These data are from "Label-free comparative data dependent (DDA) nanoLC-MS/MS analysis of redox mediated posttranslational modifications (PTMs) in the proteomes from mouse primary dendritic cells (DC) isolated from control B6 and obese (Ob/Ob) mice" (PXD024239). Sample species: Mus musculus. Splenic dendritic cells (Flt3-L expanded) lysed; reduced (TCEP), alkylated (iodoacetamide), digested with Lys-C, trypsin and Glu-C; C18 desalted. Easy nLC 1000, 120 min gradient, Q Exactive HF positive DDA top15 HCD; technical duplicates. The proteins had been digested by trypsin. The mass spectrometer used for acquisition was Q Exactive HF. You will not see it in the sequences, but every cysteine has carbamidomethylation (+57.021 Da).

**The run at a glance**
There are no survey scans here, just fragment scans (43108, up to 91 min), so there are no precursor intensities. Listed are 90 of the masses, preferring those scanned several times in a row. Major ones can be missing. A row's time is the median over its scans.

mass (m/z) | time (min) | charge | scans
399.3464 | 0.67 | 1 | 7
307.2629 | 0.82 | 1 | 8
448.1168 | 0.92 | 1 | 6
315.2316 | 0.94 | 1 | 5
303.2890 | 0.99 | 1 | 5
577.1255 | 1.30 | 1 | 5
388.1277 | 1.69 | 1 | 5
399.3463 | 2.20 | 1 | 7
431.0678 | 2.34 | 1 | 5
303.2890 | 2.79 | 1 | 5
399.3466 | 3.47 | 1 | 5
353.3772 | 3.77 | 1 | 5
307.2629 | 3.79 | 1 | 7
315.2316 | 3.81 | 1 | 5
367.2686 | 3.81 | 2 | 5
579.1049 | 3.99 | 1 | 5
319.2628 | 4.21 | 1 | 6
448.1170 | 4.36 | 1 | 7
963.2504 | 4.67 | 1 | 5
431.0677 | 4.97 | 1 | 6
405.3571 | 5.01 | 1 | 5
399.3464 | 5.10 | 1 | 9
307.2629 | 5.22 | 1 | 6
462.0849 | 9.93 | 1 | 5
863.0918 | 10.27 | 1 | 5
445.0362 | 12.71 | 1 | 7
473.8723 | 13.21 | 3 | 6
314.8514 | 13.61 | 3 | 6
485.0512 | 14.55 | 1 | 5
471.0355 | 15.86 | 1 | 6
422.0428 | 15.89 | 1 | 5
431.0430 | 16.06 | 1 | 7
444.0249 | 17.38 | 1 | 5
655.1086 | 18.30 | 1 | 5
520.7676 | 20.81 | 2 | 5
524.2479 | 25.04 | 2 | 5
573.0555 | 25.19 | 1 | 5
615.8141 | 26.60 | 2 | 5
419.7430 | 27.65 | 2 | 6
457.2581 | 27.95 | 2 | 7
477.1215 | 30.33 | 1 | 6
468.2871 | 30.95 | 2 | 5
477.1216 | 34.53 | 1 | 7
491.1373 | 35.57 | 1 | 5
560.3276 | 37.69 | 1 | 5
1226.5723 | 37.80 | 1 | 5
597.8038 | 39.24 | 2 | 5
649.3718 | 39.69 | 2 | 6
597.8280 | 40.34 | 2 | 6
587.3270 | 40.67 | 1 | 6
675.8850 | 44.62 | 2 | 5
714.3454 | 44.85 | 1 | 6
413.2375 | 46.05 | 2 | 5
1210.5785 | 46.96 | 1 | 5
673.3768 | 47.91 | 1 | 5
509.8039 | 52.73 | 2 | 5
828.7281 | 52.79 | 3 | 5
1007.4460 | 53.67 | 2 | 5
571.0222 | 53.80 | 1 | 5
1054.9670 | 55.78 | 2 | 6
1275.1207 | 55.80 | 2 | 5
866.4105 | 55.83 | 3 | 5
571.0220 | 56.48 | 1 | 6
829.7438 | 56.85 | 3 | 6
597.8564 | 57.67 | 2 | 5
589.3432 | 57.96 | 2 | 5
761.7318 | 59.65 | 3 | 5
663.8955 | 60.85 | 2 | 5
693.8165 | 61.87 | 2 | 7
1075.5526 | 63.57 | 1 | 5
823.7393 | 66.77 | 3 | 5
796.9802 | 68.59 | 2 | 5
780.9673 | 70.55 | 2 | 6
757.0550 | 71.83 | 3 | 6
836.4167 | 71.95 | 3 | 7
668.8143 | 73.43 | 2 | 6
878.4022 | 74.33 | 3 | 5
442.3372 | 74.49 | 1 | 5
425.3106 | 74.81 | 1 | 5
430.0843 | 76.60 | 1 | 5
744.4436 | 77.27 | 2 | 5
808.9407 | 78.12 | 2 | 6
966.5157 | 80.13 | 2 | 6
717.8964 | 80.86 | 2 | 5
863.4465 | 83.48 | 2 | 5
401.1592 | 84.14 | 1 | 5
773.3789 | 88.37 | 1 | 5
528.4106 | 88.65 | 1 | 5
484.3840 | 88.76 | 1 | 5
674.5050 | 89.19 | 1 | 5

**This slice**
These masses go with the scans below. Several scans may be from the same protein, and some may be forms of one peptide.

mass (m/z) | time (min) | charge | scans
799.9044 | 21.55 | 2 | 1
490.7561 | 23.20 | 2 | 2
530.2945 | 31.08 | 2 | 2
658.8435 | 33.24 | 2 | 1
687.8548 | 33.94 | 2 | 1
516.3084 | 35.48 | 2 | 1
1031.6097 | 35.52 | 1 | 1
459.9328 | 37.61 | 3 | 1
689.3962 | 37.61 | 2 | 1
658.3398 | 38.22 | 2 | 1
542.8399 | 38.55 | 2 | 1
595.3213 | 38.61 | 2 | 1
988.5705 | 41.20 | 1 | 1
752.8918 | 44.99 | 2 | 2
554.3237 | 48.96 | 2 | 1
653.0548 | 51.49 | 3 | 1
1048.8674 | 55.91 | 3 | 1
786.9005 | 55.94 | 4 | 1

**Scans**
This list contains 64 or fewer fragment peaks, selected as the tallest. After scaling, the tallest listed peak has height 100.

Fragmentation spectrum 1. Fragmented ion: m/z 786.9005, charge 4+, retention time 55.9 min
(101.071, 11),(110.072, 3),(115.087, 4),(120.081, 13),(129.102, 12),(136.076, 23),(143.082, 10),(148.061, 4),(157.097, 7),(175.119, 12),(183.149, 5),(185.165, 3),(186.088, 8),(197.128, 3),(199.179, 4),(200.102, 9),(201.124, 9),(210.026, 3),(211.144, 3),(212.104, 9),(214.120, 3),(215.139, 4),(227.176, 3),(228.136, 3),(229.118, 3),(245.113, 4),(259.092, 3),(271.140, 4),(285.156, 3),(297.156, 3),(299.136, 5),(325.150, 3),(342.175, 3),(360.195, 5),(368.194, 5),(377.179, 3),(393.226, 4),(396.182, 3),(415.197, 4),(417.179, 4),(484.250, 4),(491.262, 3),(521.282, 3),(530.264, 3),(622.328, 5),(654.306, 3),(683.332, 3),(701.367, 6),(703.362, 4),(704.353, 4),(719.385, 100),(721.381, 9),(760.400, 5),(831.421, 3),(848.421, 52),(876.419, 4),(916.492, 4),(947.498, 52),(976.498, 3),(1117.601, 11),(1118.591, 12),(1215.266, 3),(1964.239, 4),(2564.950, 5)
Assignment: AAAQAAYLVGVSDPNSQAGQQGLVEPTQFAR (90%)
Source protein: Talin-1 (Tln1, P26039)
Marked peaks: 719.385 = y(6); 848.421 = y(7); 947.498 = y(8); 136.076 = immonium Y; 120.081 = immonium F; 175.119 = y(1); 129.102 = internal VG-28; 1117.601 = y(10); 101.071 = immonium Q; 143.082 = b(2); 200.102 = internal AQ; 201.124 = internal VE-28; 212.104 = internal PN; 186.088 = internal GQ; 157.097 = internal VG; 701.367 = y(6)-18; 622.328 = y(5); 760.400 = b(8); 299.136 = internal PNS; 360.195 = y(6)(2+); 115.087 = a(2); 916.492 = b(10); 484.250 = b(6); 271.140 = internal AAQ; 393.226 = y(3); 229.118 = internal VE; 214.120 = b(3); 342.175 = b(4); 521.282 = y(4); 396.182 = b(5)-17; 377.179 = internal TQF; 325.150 = b(4)-17

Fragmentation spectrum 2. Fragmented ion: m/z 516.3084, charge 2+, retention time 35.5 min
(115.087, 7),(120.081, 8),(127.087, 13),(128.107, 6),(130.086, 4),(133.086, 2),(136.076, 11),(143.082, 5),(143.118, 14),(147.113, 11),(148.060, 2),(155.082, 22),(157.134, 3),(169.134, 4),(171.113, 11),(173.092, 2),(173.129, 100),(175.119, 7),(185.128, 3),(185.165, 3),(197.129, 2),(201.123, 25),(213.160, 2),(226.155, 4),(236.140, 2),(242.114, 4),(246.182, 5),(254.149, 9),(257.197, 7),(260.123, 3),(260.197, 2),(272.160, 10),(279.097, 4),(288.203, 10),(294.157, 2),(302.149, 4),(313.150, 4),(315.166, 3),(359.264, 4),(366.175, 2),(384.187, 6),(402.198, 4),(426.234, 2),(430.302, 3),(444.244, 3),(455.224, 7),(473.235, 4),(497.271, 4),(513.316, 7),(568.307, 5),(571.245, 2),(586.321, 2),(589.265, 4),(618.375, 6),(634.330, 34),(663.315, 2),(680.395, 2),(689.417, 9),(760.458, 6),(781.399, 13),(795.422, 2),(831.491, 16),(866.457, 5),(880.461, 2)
Assignment: SIAAATSALVK (99%)
Source protein: Talin-1 (Tln1, P26039) (or a close relative)
Marked peaks: 173.129 = a(2); 201.123 = b(2); 155.082 = internal AT-18; 831.491 = y(9); 147.113 = y(1); 272.160 = b(3); 254.149 = b(3)-18; 689.417 = y(7); 115.087 = internal AA-28; 760.458 = y(8); 618.375 = y(6); 246.182 = y(2); 143.082 = internal AA; 130.086 = y(1)-17; 359.264 = y(3); 497.271 = b(6)-18; 242.114 = internal ATS-18; 185.165 = internal LV-28; 430.302 = y(4); 157.134 = internal IA-28; 260.123 = internal ATS; 185.128 = internal IA; 315.166 = internal AAAT; 213.160 = internal LV; 173.092 = internal AT

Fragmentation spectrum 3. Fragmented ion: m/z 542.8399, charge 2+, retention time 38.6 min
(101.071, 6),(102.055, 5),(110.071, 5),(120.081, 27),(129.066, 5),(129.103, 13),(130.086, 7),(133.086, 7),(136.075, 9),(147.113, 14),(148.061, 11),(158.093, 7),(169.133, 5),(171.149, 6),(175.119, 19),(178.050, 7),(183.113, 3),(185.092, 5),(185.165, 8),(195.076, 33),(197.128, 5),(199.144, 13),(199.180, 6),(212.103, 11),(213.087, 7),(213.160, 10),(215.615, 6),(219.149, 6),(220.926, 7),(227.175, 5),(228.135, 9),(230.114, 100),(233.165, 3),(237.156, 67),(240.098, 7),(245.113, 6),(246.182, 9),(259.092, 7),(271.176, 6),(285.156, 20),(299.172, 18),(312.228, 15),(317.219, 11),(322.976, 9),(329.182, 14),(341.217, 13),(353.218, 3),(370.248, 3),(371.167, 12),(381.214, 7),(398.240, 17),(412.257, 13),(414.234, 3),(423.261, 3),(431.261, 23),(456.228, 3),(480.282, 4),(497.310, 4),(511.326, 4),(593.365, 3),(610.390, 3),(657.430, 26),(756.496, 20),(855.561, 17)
Assignment: TQVVLINAVK (99%)
Source protein: Talin-1 (Tln1, P26039)
Marked peaks: 230.114 = b(2); 657.430 = y(6); 431.261 = y(4); 756.496 = y(7); 285.156 = internal NAV; 299.172 = internal INA; 855.561 = y(8); 398.240 = internal INAV; 312.228 = internal VVL; 329.182 = b(3); 147.113 = y(1); 341.217 = internal LIN; 129.103 = y(1)-18; 412.257 = internal LINA; 212.103 = b(2)-18; 317.219 = y(3); 246.182 = y(2); 213.087 = b(2)-17; 130.086 = y(1)-17; 101.071 = immonium Q; 414.234 = y(4)-17

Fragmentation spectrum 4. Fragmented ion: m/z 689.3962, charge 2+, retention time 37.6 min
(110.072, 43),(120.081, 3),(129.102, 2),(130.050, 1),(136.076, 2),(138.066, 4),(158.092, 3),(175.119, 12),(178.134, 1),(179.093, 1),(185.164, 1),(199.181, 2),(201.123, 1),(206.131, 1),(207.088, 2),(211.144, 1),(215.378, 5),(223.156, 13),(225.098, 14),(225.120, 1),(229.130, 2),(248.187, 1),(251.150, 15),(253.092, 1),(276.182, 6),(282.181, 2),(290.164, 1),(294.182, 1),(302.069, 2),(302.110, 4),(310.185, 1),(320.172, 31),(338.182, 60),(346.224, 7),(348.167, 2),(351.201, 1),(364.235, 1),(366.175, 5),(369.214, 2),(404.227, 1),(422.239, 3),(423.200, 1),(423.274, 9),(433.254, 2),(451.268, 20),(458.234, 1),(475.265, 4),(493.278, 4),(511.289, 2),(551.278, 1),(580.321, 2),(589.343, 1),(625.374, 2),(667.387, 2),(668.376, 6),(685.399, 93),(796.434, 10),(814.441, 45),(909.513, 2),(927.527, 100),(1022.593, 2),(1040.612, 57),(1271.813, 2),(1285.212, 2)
Assignment: ISHLIEPLASAAR (99%)
Source protein: Talin-1 (Tln1, P26039)
Marked peaks: 927.527 = y(9); 685.399 = y(7); 338.182 = b(3); 1040.612 = y(10); 814.441 = y(8); 110.072 = immonium H; 320.172 = b(3)-18; 451.268 = b(4); 251.150 = internal HL; 225.098 = internal SH; 223.156 = internal HL-28; 175.119 = y(1); 796.434 = y(8)-18; 423.274 = a(4); 668.376 = y(7)-17; 475.265 = y(5); 493.278 = internal HLIE; 158.092 = y(1)-17; 909.513 = y(9)-18; 667.387 = y(7)-18; 282.181 = internal PLA; 207.088 = internal SH-18; 433.254 = b(4)-18; 1022.593 = y(10)-18; 511.289 = internal PLASAA; 229.130 = y(2)-17; 369.214 = internal PLAS; 364.235 = internal HLI; 201.123 = b(2); 458.234 = y(5)-17; 589.343 = y(11)(2+); 211.144 = internal PL; 404.227 = y(4); 310.185 = a(3)

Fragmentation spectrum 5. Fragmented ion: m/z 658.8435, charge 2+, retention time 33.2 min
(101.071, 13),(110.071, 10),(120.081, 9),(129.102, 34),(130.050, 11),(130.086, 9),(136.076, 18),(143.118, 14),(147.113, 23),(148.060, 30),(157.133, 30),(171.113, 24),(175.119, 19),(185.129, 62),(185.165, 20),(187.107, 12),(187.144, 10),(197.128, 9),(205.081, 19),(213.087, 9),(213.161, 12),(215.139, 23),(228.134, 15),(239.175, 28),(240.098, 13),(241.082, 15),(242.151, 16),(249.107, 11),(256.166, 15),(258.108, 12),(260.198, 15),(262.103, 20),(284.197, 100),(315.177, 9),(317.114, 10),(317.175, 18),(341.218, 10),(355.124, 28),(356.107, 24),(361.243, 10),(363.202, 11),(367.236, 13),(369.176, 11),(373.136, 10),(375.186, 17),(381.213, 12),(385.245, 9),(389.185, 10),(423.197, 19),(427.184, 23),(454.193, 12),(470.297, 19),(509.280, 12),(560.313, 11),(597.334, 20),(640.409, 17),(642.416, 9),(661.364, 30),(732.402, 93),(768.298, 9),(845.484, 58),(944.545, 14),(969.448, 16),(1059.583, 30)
Assignment: QEDVIATANLSR (99%)
Source protein: Talin-1 (Tln1, P26039) (or a close relative)
Marked peaks: 284.197 = internal VIA; 732.402 = y(7); 845.484 = y(8); 1059.583 = y(10); 661.364 = y(6); 355.124 = b(3)-18; 356.107 = b(3)-17; 175.119 = y(1); 241.082 = b(2)-17; 944.545 = y(9); 101.071 = a(1); 240.098 = b(2)-18; 258.108 = b(2); 454.193 = b(4)-18; 560.313 = y(5); 373.136 = b(3); 385.245 = internal VIAT

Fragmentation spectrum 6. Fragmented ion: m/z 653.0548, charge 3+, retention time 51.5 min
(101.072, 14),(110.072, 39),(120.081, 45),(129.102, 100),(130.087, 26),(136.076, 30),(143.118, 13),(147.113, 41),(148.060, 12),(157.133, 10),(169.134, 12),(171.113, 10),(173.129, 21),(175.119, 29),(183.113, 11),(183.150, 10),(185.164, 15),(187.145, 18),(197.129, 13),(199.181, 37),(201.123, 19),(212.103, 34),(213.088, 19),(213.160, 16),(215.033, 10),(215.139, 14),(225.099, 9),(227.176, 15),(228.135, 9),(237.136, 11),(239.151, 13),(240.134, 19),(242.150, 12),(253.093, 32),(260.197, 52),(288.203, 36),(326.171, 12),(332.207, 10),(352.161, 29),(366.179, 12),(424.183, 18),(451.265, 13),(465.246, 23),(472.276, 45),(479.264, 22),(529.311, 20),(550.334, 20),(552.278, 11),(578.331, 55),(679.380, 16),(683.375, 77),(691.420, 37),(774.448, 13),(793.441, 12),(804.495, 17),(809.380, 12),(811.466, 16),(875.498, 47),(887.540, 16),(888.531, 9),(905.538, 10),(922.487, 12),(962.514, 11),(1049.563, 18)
Assignment: LLDHVLLTLQKPNPDLK (99%)
Source protein: Talin-1 (Tln1, P26039)
Marked peaks: 129.102 = y(1)-18; 683.375 = y(6); 578.331 = b(5); 260.197 = y(2); 472.276 = y(4); 147.113 = y(1); 110.072 = immonium H; 691.420 = b(6); 199.181 = a(2); 352.161 = internal DHV; 130.087 = y(1)-17; 465.246 = internal LDHV; 479.264 = b(4); 550.334 = a(5); 240.134 = b(4)(2+); 424.183 = internal PNPD; 804.495 = b(7); 811.466 = y(7); 887.540 = b(8)-18; 227.176 = b(2); 101.072 = immonium Q; 451.265 = a(4); 366.179 = internal LDH; 326.171 = internal PDL; 922.487 = y(8)-17; 905.538 = b(8)

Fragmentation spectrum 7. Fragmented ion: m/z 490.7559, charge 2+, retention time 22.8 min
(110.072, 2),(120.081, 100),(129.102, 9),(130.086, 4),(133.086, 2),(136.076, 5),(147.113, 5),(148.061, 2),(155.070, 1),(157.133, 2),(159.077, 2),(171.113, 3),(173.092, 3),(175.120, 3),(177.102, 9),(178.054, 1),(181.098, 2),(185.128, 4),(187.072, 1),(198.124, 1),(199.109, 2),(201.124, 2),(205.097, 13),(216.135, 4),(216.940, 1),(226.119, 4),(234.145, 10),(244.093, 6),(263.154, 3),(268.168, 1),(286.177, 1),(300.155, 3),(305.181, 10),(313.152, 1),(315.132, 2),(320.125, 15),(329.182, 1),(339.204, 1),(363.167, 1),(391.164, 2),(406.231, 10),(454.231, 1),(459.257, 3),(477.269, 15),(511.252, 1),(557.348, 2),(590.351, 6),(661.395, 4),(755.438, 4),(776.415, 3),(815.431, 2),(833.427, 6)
Assignment: FGDAIATASK (99%)
Source protein: Talin-1 (Tln1, P26039)
Marked peaks: 120.081 = immonium F; 320.125 = b(3); 477.269 = y(5); 205.097 = b(2); 406.231 = y(4); 234.145 = y(2); 305.181 = y(3); 129.102 = y(1)-18; 177.102 = a(2); 833.427 = y(9); 590.351 = y(6); 244.093 = internal GDA; 147.113 = y(1); 130.086 = y(1)-17; 661.395 = y(7); 185.128 = internal AI; 216.135 = y(2)-18; 776.415 = y(8); 300.155 = internal DAI; 459.257 = y(5)-18; 173.092 = internal AT; 391.164 = b(4); 157.133 = internal AI-28; 159.077 = internal AS; 815.431 = y(9)-18; 286.177 = internal IAT; 187.072 = internal DA; 363.167 = a(4)

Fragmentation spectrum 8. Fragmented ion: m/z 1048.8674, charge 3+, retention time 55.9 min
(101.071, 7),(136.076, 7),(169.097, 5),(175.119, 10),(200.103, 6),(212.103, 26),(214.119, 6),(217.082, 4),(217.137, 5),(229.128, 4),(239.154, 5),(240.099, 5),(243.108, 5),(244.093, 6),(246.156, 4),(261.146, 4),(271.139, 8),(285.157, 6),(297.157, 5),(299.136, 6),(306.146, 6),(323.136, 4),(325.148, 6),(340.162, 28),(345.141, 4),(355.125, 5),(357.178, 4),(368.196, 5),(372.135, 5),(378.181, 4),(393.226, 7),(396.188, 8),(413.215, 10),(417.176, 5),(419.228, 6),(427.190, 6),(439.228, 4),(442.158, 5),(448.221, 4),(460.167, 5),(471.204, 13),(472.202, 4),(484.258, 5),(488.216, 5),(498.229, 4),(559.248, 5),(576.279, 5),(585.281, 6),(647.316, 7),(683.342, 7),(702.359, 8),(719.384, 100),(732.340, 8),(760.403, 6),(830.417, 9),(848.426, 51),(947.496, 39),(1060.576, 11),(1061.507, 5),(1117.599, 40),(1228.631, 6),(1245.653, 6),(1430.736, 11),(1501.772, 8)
Same neutral mass as scan 1, at another charge and at about the same time. Shared peaks include scan 1's b(6), b(8), y(1), y(3), y(6), y(7), y(8) and y(10).
Assignment: AAAQAAYLVGVSDPNSQAGQQGLVEPTQFAR (90%)
Source protein: Talin-1 (Tln1, P26039)
Marked peaks: 719.384 = y(6); 848.426 = y(7); 1117.599 = y(10); 947.496 = y(8); 212.103 = internal PN; 1430.736 = y(13); 1060.576 = y(9); 413.215 = b(5); 175.119 = y(1); 830.417 = y(7)-18; 396.188 = b(5)-17; 271.139 = internal AAQ; 1501.772 = y(14); 702.359 = y(6)-17; 393.226 = y(3); 647.316 = b(7); 101.071 = immonium Q; 136.076 = immonium Y; 200.103 = internal AQ; 299.136 = internal PNS; 1245.653 = y(11); 306.146 = internal AAY; 419.228 = internal AAYL; 325.148 = b(4)-17; 760.403 = b(8); 214.119 = b(3); 1228.631 = y(11)-17; 484.258 = b(6); 246.156 = y(2); 448.221 = internal TQFA; 229.128 = y(2)-17; 261.146 = y(4)(2+); 498.229 = internal PNSQA

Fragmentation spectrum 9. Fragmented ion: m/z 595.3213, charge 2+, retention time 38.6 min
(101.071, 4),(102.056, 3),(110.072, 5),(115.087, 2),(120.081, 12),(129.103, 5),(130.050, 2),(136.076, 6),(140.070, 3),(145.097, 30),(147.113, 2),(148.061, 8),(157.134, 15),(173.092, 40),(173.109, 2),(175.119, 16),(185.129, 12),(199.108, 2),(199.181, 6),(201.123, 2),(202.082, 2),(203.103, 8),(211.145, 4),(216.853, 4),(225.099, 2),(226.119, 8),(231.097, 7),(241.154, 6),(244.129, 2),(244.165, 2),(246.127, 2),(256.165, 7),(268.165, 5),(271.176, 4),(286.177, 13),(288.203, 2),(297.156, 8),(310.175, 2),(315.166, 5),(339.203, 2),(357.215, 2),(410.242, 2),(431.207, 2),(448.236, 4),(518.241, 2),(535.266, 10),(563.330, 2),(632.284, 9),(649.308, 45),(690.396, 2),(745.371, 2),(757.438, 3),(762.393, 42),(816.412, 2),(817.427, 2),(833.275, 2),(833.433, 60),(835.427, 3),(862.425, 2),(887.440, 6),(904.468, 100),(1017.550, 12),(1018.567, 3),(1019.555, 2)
Assignment: TAIAALNSCLR (99%)
Source protein: Talin-1 (Tln1, P26039)
Marked peaks: 904.468 = y(8); 833.433 = y(7); 649.308 = y(5); 762.393 = y(6); 173.092 = b(2); 145.097 = a(2); 175.119 = y(1); 157.134 = internal AI-28; 286.177 = b(3); 185.129 = internal AI; 1017.550 = y(9); 535.266 = y(4); 632.284 = y(5)-17; 297.156 = internal LNS-18; 256.165 = internal AIA; 887.440 = y(8)-17; 315.166 = internal LNS; 268.165 = b(3)-18; 448.236 = y(3); 271.176 = y(2)-17; 745.371 = y(6)-17; 339.203 = b(4)-18; 518.241 = y(4)-17; 431.207 = y(3)-17; 288.203 = y(2); 357.215 = b(4); 202.082 = internal NS; 816.412 = y(7)-17; 410.242 = b(5)-18

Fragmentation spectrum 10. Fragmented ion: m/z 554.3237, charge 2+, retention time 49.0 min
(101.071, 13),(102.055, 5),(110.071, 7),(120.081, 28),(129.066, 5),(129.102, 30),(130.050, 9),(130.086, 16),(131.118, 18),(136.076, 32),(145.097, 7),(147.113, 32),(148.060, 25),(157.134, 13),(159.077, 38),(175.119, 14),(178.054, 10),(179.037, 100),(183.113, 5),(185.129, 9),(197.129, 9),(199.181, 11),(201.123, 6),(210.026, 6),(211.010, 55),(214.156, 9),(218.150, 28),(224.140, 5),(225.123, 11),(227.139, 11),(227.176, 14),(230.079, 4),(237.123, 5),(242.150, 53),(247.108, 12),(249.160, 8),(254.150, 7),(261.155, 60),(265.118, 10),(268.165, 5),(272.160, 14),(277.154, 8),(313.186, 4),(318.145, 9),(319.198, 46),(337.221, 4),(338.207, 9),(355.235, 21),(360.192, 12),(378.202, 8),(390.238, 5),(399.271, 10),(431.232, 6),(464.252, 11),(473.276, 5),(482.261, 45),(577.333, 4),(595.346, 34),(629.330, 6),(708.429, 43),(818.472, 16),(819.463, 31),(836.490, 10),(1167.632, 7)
Assignment: SALQLLYTAK (99%)
Source protein: Talin-1 (Tln1, P26039)
Marked peaks: 319.198 = y(3); 482.261 = y(4); 708.429 = y(6); 159.077 = b(2); 595.346 = y(5); 147.113 = y(1); 136.076 = immonium Y; 819.463 = y(7)-17; 129.102 = y(1)-18; 218.150 = y(2); 355.235 = internal LQL; 818.472 = y(7)-18; 130.086 = y(1)-17; 272.160 = b(3); 101.071 = immonium Q; 360.192 = internal LYT-18; 464.252 = y(4)-18; 836.490 = y(7); 378.202 = internal LYT; 254.150 = b(3)-18; 201.123 = y(2)-17; 390.238 = internal LLY; 577.333 = y(5)-18; 313.186 = internal ALQ

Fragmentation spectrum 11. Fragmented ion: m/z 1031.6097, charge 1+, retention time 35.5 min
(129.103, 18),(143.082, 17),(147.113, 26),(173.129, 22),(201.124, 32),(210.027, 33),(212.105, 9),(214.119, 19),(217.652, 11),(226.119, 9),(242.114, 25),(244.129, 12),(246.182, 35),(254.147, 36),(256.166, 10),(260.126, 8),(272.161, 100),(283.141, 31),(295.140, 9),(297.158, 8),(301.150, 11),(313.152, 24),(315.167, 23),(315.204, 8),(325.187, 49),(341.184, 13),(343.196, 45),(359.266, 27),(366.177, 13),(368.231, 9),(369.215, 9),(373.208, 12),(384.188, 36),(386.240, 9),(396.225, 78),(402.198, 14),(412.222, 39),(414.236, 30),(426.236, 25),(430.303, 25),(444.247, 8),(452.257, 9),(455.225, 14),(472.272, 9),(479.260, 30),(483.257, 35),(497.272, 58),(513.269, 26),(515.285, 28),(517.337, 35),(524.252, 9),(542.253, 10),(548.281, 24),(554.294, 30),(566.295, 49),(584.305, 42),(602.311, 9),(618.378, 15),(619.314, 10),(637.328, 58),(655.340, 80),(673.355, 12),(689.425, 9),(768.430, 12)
The same neutral mass as scan 2, at another charge and at about the same time. Recurring here: scan 2's b(2), b(3), y(1), y(2), y(3), y(4), y(6) and y(7).
Assignment: SIAAATSALVK (99%)
Source protein: Talin-1 (Tln1, P26039) (or a close relative)
Marked peaks: 272.161 = b(3); 655.340 = b(8)-18; 396.225 = b(5)-18; 497.272 = b(6)-18; 343.196 = b(4); 584.305 = b(7)-18; 517.337 = y(5); 246.182 = y(2); 201.124 = b(2); 414.236 = b(5); 515.285 = b(6); 359.266 = y(3); 147.113 = y(1); 242.114 = internal ATS-18; 430.303 = y(4); 315.167 = internal AAAT; 173.129 = a(2); 214.119 = internal AAA; 129.103 = y(1)-18; 143.082 = internal AA; 618.378 = y(6); 673.355 = b(8); 768.430 = b(9)-18; 244.129 = internal AAT; 373.208 = internal TSAL; 256.166 = internal IAA; 689.425 = y(7); 602.311 = b(7); 386.240 = a(5); 226.119 = internal AAT-18; 315.204 = a(4); 260.126 = internal ATS

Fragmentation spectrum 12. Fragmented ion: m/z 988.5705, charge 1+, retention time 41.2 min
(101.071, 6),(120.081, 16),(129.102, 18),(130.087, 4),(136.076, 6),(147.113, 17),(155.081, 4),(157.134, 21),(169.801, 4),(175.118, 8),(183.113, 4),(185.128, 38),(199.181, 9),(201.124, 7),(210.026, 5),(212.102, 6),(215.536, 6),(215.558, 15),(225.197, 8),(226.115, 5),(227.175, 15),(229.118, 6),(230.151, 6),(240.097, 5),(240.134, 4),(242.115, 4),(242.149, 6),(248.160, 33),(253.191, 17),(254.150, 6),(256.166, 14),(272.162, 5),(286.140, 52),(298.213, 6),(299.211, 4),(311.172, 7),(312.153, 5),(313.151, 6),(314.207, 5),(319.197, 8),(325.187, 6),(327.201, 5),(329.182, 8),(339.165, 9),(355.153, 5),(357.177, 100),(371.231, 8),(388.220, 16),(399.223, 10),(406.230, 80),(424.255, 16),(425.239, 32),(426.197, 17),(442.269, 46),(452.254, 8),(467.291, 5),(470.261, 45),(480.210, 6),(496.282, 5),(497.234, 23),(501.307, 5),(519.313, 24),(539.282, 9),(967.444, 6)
Assignment: ALGDLISATK (99%)
Source protein: Talin-1 (Tln1, P26039)
Marked peaks: 357.177 = b(4); 406.230 = y(4); 286.140 = internal LGD; 442.269 = a(5); 470.261 = b(5); 185.128 = b(2); 248.160 = y(2); 519.313 = y(5); 157.134 = a(2); 129.102 = y(1)-18; 147.113 = y(1); 388.220 = y(4)-18; 227.175 = internal LI; 399.223 = internal LGDL; 199.181 = internal LI-28; 329.182 = a(4); 452.254 = b(5)-18; 319.197 = y(3); 201.124 = internal IS; 242.149 = b(3); 229.118 = internal DL; 230.151 = y(2)-18; 254.150 = internal ISA-18; 272.162 = internal ISA; 501.307 = y(5)-18; 314.207 = internal LIS; 183.113 = internal IS-18

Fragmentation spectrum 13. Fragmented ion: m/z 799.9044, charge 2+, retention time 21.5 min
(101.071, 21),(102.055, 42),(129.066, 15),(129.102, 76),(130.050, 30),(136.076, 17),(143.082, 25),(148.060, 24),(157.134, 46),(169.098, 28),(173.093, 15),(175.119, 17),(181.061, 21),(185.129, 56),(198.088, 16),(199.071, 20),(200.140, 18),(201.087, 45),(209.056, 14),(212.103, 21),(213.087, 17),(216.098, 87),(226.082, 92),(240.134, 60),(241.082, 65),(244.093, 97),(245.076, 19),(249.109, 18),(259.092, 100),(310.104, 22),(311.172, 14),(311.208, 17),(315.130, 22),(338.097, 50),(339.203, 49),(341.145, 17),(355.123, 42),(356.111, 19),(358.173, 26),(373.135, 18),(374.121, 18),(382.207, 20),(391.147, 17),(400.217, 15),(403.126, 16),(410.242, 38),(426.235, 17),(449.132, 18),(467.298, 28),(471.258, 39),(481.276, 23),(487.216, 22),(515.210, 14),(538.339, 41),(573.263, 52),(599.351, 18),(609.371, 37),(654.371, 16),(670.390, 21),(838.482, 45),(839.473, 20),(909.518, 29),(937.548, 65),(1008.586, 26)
Assignment: LASQAKPAAVAAENEE (99%)
Source protein: Talin-1 (Tln1, P26039)
Marked peaks: 259.092 = y(2)-18; 937.548 = b(10); 240.134 = internal PAA; 185.129 = b(2); 339.203 = internal PAAV; 157.134 = a(2); 838.482 = b(9); 102.055 = immonium E; 471.258 = b(5); 410.242 = internal PAAVA; 130.050 = y(1)-18; 1008.586 = b(11); 358.173 = internal ASQA; 148.060 = y(1); 481.276 = internal PAAVAA; 315.130 = internal AEN; 101.071 = immonium Q; 382.207 = b(4)-18; 599.351 = b(6); 373.135 = y(3)-18; 374.121 = y(3)-17; 391.147 = y(3); 400.217 = b(4)

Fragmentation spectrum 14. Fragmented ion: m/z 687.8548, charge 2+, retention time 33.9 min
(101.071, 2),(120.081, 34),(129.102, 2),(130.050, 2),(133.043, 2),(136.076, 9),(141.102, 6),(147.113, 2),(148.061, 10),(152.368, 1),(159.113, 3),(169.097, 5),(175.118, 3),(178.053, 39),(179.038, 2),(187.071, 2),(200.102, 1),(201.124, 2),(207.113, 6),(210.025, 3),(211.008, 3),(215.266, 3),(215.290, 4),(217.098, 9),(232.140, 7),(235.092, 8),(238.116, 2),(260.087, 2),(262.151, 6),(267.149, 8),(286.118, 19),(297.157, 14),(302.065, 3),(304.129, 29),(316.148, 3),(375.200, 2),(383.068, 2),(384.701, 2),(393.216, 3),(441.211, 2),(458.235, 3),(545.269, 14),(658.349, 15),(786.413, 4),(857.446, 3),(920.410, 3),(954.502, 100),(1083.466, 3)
Assignment: FSSVPAQISPEGR (99%)
Source protein: Talin-1 (Tln1, P26039)
Marked peaks: 954.502 = y(9); 120.081 = immonium F; 304.129 = b(3)-18; 658.349 = y(6); 545.269 = y(5); 297.157 = internal PAQ; 217.098 = b(2)-18; 232.140 = y(2); 141.102 = internal PA-28; 207.113 = a(2); 169.097 = internal PA; 786.413 = y(7); 458.235 = y(4); 175.118 = y(1); 857.446 = y(8); 187.071 = internal EG; 441.211 = y(4)-17; 201.124 = internal IS; 101.071 = immonium Q; 384.701 = y(7)-18(2+); 200.102 = internal AQ

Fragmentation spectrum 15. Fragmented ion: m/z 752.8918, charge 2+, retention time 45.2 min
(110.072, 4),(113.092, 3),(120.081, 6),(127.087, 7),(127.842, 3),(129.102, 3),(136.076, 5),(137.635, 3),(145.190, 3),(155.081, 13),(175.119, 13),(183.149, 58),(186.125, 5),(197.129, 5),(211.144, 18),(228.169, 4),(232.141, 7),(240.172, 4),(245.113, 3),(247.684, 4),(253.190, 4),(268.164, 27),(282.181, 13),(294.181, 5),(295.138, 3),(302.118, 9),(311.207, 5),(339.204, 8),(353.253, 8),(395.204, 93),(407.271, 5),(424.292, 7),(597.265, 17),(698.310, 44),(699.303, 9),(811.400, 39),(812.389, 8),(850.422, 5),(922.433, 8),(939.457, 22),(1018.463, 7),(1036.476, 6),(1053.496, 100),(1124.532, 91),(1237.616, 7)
Assignment: LGPLANQLTSDYGR (99%)
Source protein: Talin-1 (Tln1, P26039)
Marked peaks: 1053.496 = y(9); 395.204 = y(3); 1124.532 = y(10); 183.149 = internal PL-28; 698.310 = y(6); 811.400 = y(7); 268.164 = b(3); 939.457 = y(8); 211.144 = internal PL; 597.265 = y(5); 155.081 = internal GP; 282.181 = internal PLA; 175.119 = y(1); 922.433 = y(8)-17; 339.204 = internal GPLA; 1237.616 = y(11); 127.087 = internal GP-28; 232.141 = y(2); 1036.476 = y(9)-17; 136.076 = immonium Y; 240.172 = a(3)

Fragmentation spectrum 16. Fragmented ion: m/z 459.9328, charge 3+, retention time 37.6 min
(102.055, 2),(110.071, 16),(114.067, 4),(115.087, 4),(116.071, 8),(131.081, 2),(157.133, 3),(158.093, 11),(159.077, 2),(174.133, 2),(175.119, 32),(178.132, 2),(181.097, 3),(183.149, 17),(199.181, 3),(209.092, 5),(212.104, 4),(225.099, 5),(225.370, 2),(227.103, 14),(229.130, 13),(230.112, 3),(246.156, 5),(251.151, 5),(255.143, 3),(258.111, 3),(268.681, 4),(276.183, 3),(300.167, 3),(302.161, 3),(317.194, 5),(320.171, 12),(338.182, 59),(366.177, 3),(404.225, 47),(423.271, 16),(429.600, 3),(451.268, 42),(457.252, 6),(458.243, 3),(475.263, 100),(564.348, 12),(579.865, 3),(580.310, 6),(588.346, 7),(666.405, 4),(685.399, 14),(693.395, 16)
The same neutral mass as scan 4, at another charge and at about the same time. The peaks in common include that scan's b(3), b(4), y(1), y(4), y(5) and y(7).
Assignment: ISHLIEPLASAAR (99%)
Source protein: Talin-1 (Tln1, P26039)
Marked peaks: 475.263 = y(5); 338.182 = b(3); 404.225 = y(4); 451.268 = b(4); 175.119 = y(1); 110.071 = immonium H; 423.271 = a(4); 693.395 = b(6); 227.103 = internal EP; 685.399 = y(7); 229.130 = y(2)-17; 564.348 = b(5); 320.171 = b(3)-18; 158.093 = y(1)-17; 588.346 = y(6); 457.252 = y(5)-18; 317.194 = y(3); 225.099 = internal SH; 246.156 = y(2); 251.151 = internal HL; 209.092 = internal EP-18; 212.104 = internal ASA-18; 230.112 = internal ASA; 300.167 = y(3)-17; 102.055 = immonium E; 131.081 = internal AS-28; 159.077 = internal AS

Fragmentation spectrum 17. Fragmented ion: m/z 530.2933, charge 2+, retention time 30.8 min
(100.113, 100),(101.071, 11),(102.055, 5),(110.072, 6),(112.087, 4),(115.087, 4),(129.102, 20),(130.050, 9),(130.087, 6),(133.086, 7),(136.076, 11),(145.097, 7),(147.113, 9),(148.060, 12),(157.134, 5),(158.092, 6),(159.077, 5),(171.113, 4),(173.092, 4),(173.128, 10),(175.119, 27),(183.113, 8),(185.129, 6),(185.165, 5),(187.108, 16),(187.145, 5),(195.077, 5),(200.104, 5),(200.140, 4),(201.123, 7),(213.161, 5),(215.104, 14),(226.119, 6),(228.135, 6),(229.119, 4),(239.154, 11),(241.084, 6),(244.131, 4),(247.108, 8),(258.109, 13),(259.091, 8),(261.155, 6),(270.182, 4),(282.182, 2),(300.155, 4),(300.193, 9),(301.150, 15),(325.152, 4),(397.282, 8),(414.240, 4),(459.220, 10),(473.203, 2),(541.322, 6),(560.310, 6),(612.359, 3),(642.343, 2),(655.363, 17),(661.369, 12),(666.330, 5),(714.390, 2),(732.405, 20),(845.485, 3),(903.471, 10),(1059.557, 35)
Against scan 5, this peptide measures about 257.10 Da lighter. Recurring here: that scan's y(1), y(5), y(6), y(7) and y(8).
Assignment: DVIATANLSR (99%)
Source protein: Talin-1 (Tln1, P26039) (or a close relative)
Marked peaks: 175.119 = y(1); 732.405 = y(7); 187.108 = a(2); 215.104 = b(2); 661.369 = y(6); 300.193 = a(3); 560.310 = y(5); 158.092 = y(1)-17; 414.240 = y(8)-18(2+); 112.087 = immonium R-17; 845.485 = y(8); 714.390 = y(7)-18

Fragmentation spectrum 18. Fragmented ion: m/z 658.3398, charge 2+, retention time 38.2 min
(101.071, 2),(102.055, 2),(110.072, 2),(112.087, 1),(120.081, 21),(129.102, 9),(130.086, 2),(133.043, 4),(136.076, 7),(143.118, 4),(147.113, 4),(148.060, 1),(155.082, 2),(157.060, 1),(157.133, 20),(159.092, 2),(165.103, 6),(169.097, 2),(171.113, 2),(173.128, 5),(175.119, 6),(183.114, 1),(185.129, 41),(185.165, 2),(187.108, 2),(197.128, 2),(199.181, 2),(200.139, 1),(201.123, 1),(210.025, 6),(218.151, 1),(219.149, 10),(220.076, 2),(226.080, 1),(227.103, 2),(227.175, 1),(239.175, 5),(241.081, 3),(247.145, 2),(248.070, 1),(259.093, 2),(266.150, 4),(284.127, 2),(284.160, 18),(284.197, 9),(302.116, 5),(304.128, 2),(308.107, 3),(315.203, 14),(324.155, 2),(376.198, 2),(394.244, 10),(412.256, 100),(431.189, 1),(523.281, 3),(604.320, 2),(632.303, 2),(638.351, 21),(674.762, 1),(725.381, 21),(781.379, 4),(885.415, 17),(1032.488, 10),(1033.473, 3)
Assignment: LAVFCSPEPPAK (99%)
Source protein: Talin-1 (Tln1, P26039)
Marked peaks: 412.256 = y(4); 185.129 = b(2); 638.351 = y(6); 120.081 = immonium F; 725.381 = y(7); 157.133 = a(2); 885.415 = y(8); 315.203 = y(3); 219.149 = internal VF-28; 1032.488 = y(9); 394.244 = y(4)-18; 284.197 = b(3); 129.102 = y(1)-18; 133.043 = immonium C(cam); 266.150 = internal PPA; 143.118 = internal AV-28; 147.113 = y(1); 308.107 = internal FC; 227.103 = internal PE; 102.055 = immonium E; 247.145 = internal VF; 324.155 = internal PEP; 171.113 = internal AV; 130.086 = y(1)-17; 169.097 = internal PA; 220.076 = internal CS-28; 218.151 = y(2); 248.070 = internal CS; 201.123 = y(2)-17; 200.139 = y(2)-18

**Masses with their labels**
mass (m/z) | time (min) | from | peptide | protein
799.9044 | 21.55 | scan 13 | LASQAKPAAVAAENEE | Tln1
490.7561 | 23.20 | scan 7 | FGDAIATASK | Tln1
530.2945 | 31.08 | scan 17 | DVIATANLSR | Tln1 (or a close relative)
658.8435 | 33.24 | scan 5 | QEDVIATANLSR | Tln1 (or a close relative)
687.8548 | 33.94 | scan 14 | FSSVPAQISPEGR | Tln1
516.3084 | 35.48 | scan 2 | SIAAATSALVK | Tln1 (or a close relative)
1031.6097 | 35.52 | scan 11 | SIAAATSALVK | Tln1 (or a close relative)
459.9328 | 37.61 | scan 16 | ISHLIEPLASAAR | Tln1
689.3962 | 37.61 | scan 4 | ISHLIEPLASAAR | Tln1
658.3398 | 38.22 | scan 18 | LAVFCSPEPPAK | Tln1
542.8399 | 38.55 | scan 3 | TQVVLINAVK | Tln1
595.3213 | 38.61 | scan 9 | TAIAALNSCLR | Tln1
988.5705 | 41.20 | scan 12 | ALGDLISATK | Tln1
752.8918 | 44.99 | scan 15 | LGPLANQLTSDYGR | Tln1
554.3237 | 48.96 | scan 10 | SALQLLYTAK | Tln1
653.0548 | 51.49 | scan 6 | LLDHVLLTLQKPNPDLK | Tln1
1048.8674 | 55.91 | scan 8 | AAAQAAYLVGVSDPNSQAGQQGLVEPTQFAR | Tln1
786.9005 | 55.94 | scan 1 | AAAQAAYLVGVSDPNSQAGQQGLVEPTQFAR | Tln1

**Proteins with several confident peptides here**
- Scans 1, 2, 3, 4, 5, 6, 7, 8, 9, 10, 11, 12, 13, 14, 15, 16, 17 and 18: 15 peptides of Talin-1 (Tln1, P26039). These scans cover residues 1422-1431, 1439-1469, 1581-1593, 1663-1673, 1709-1721, 1771-1780, 1882-1911, 2076-2085, 2090-2099, 2157-2168, 2198-2209, 2250-2266 and 2351-2361 of its 2541 residues. 3 of the peptides could also come from a close relative.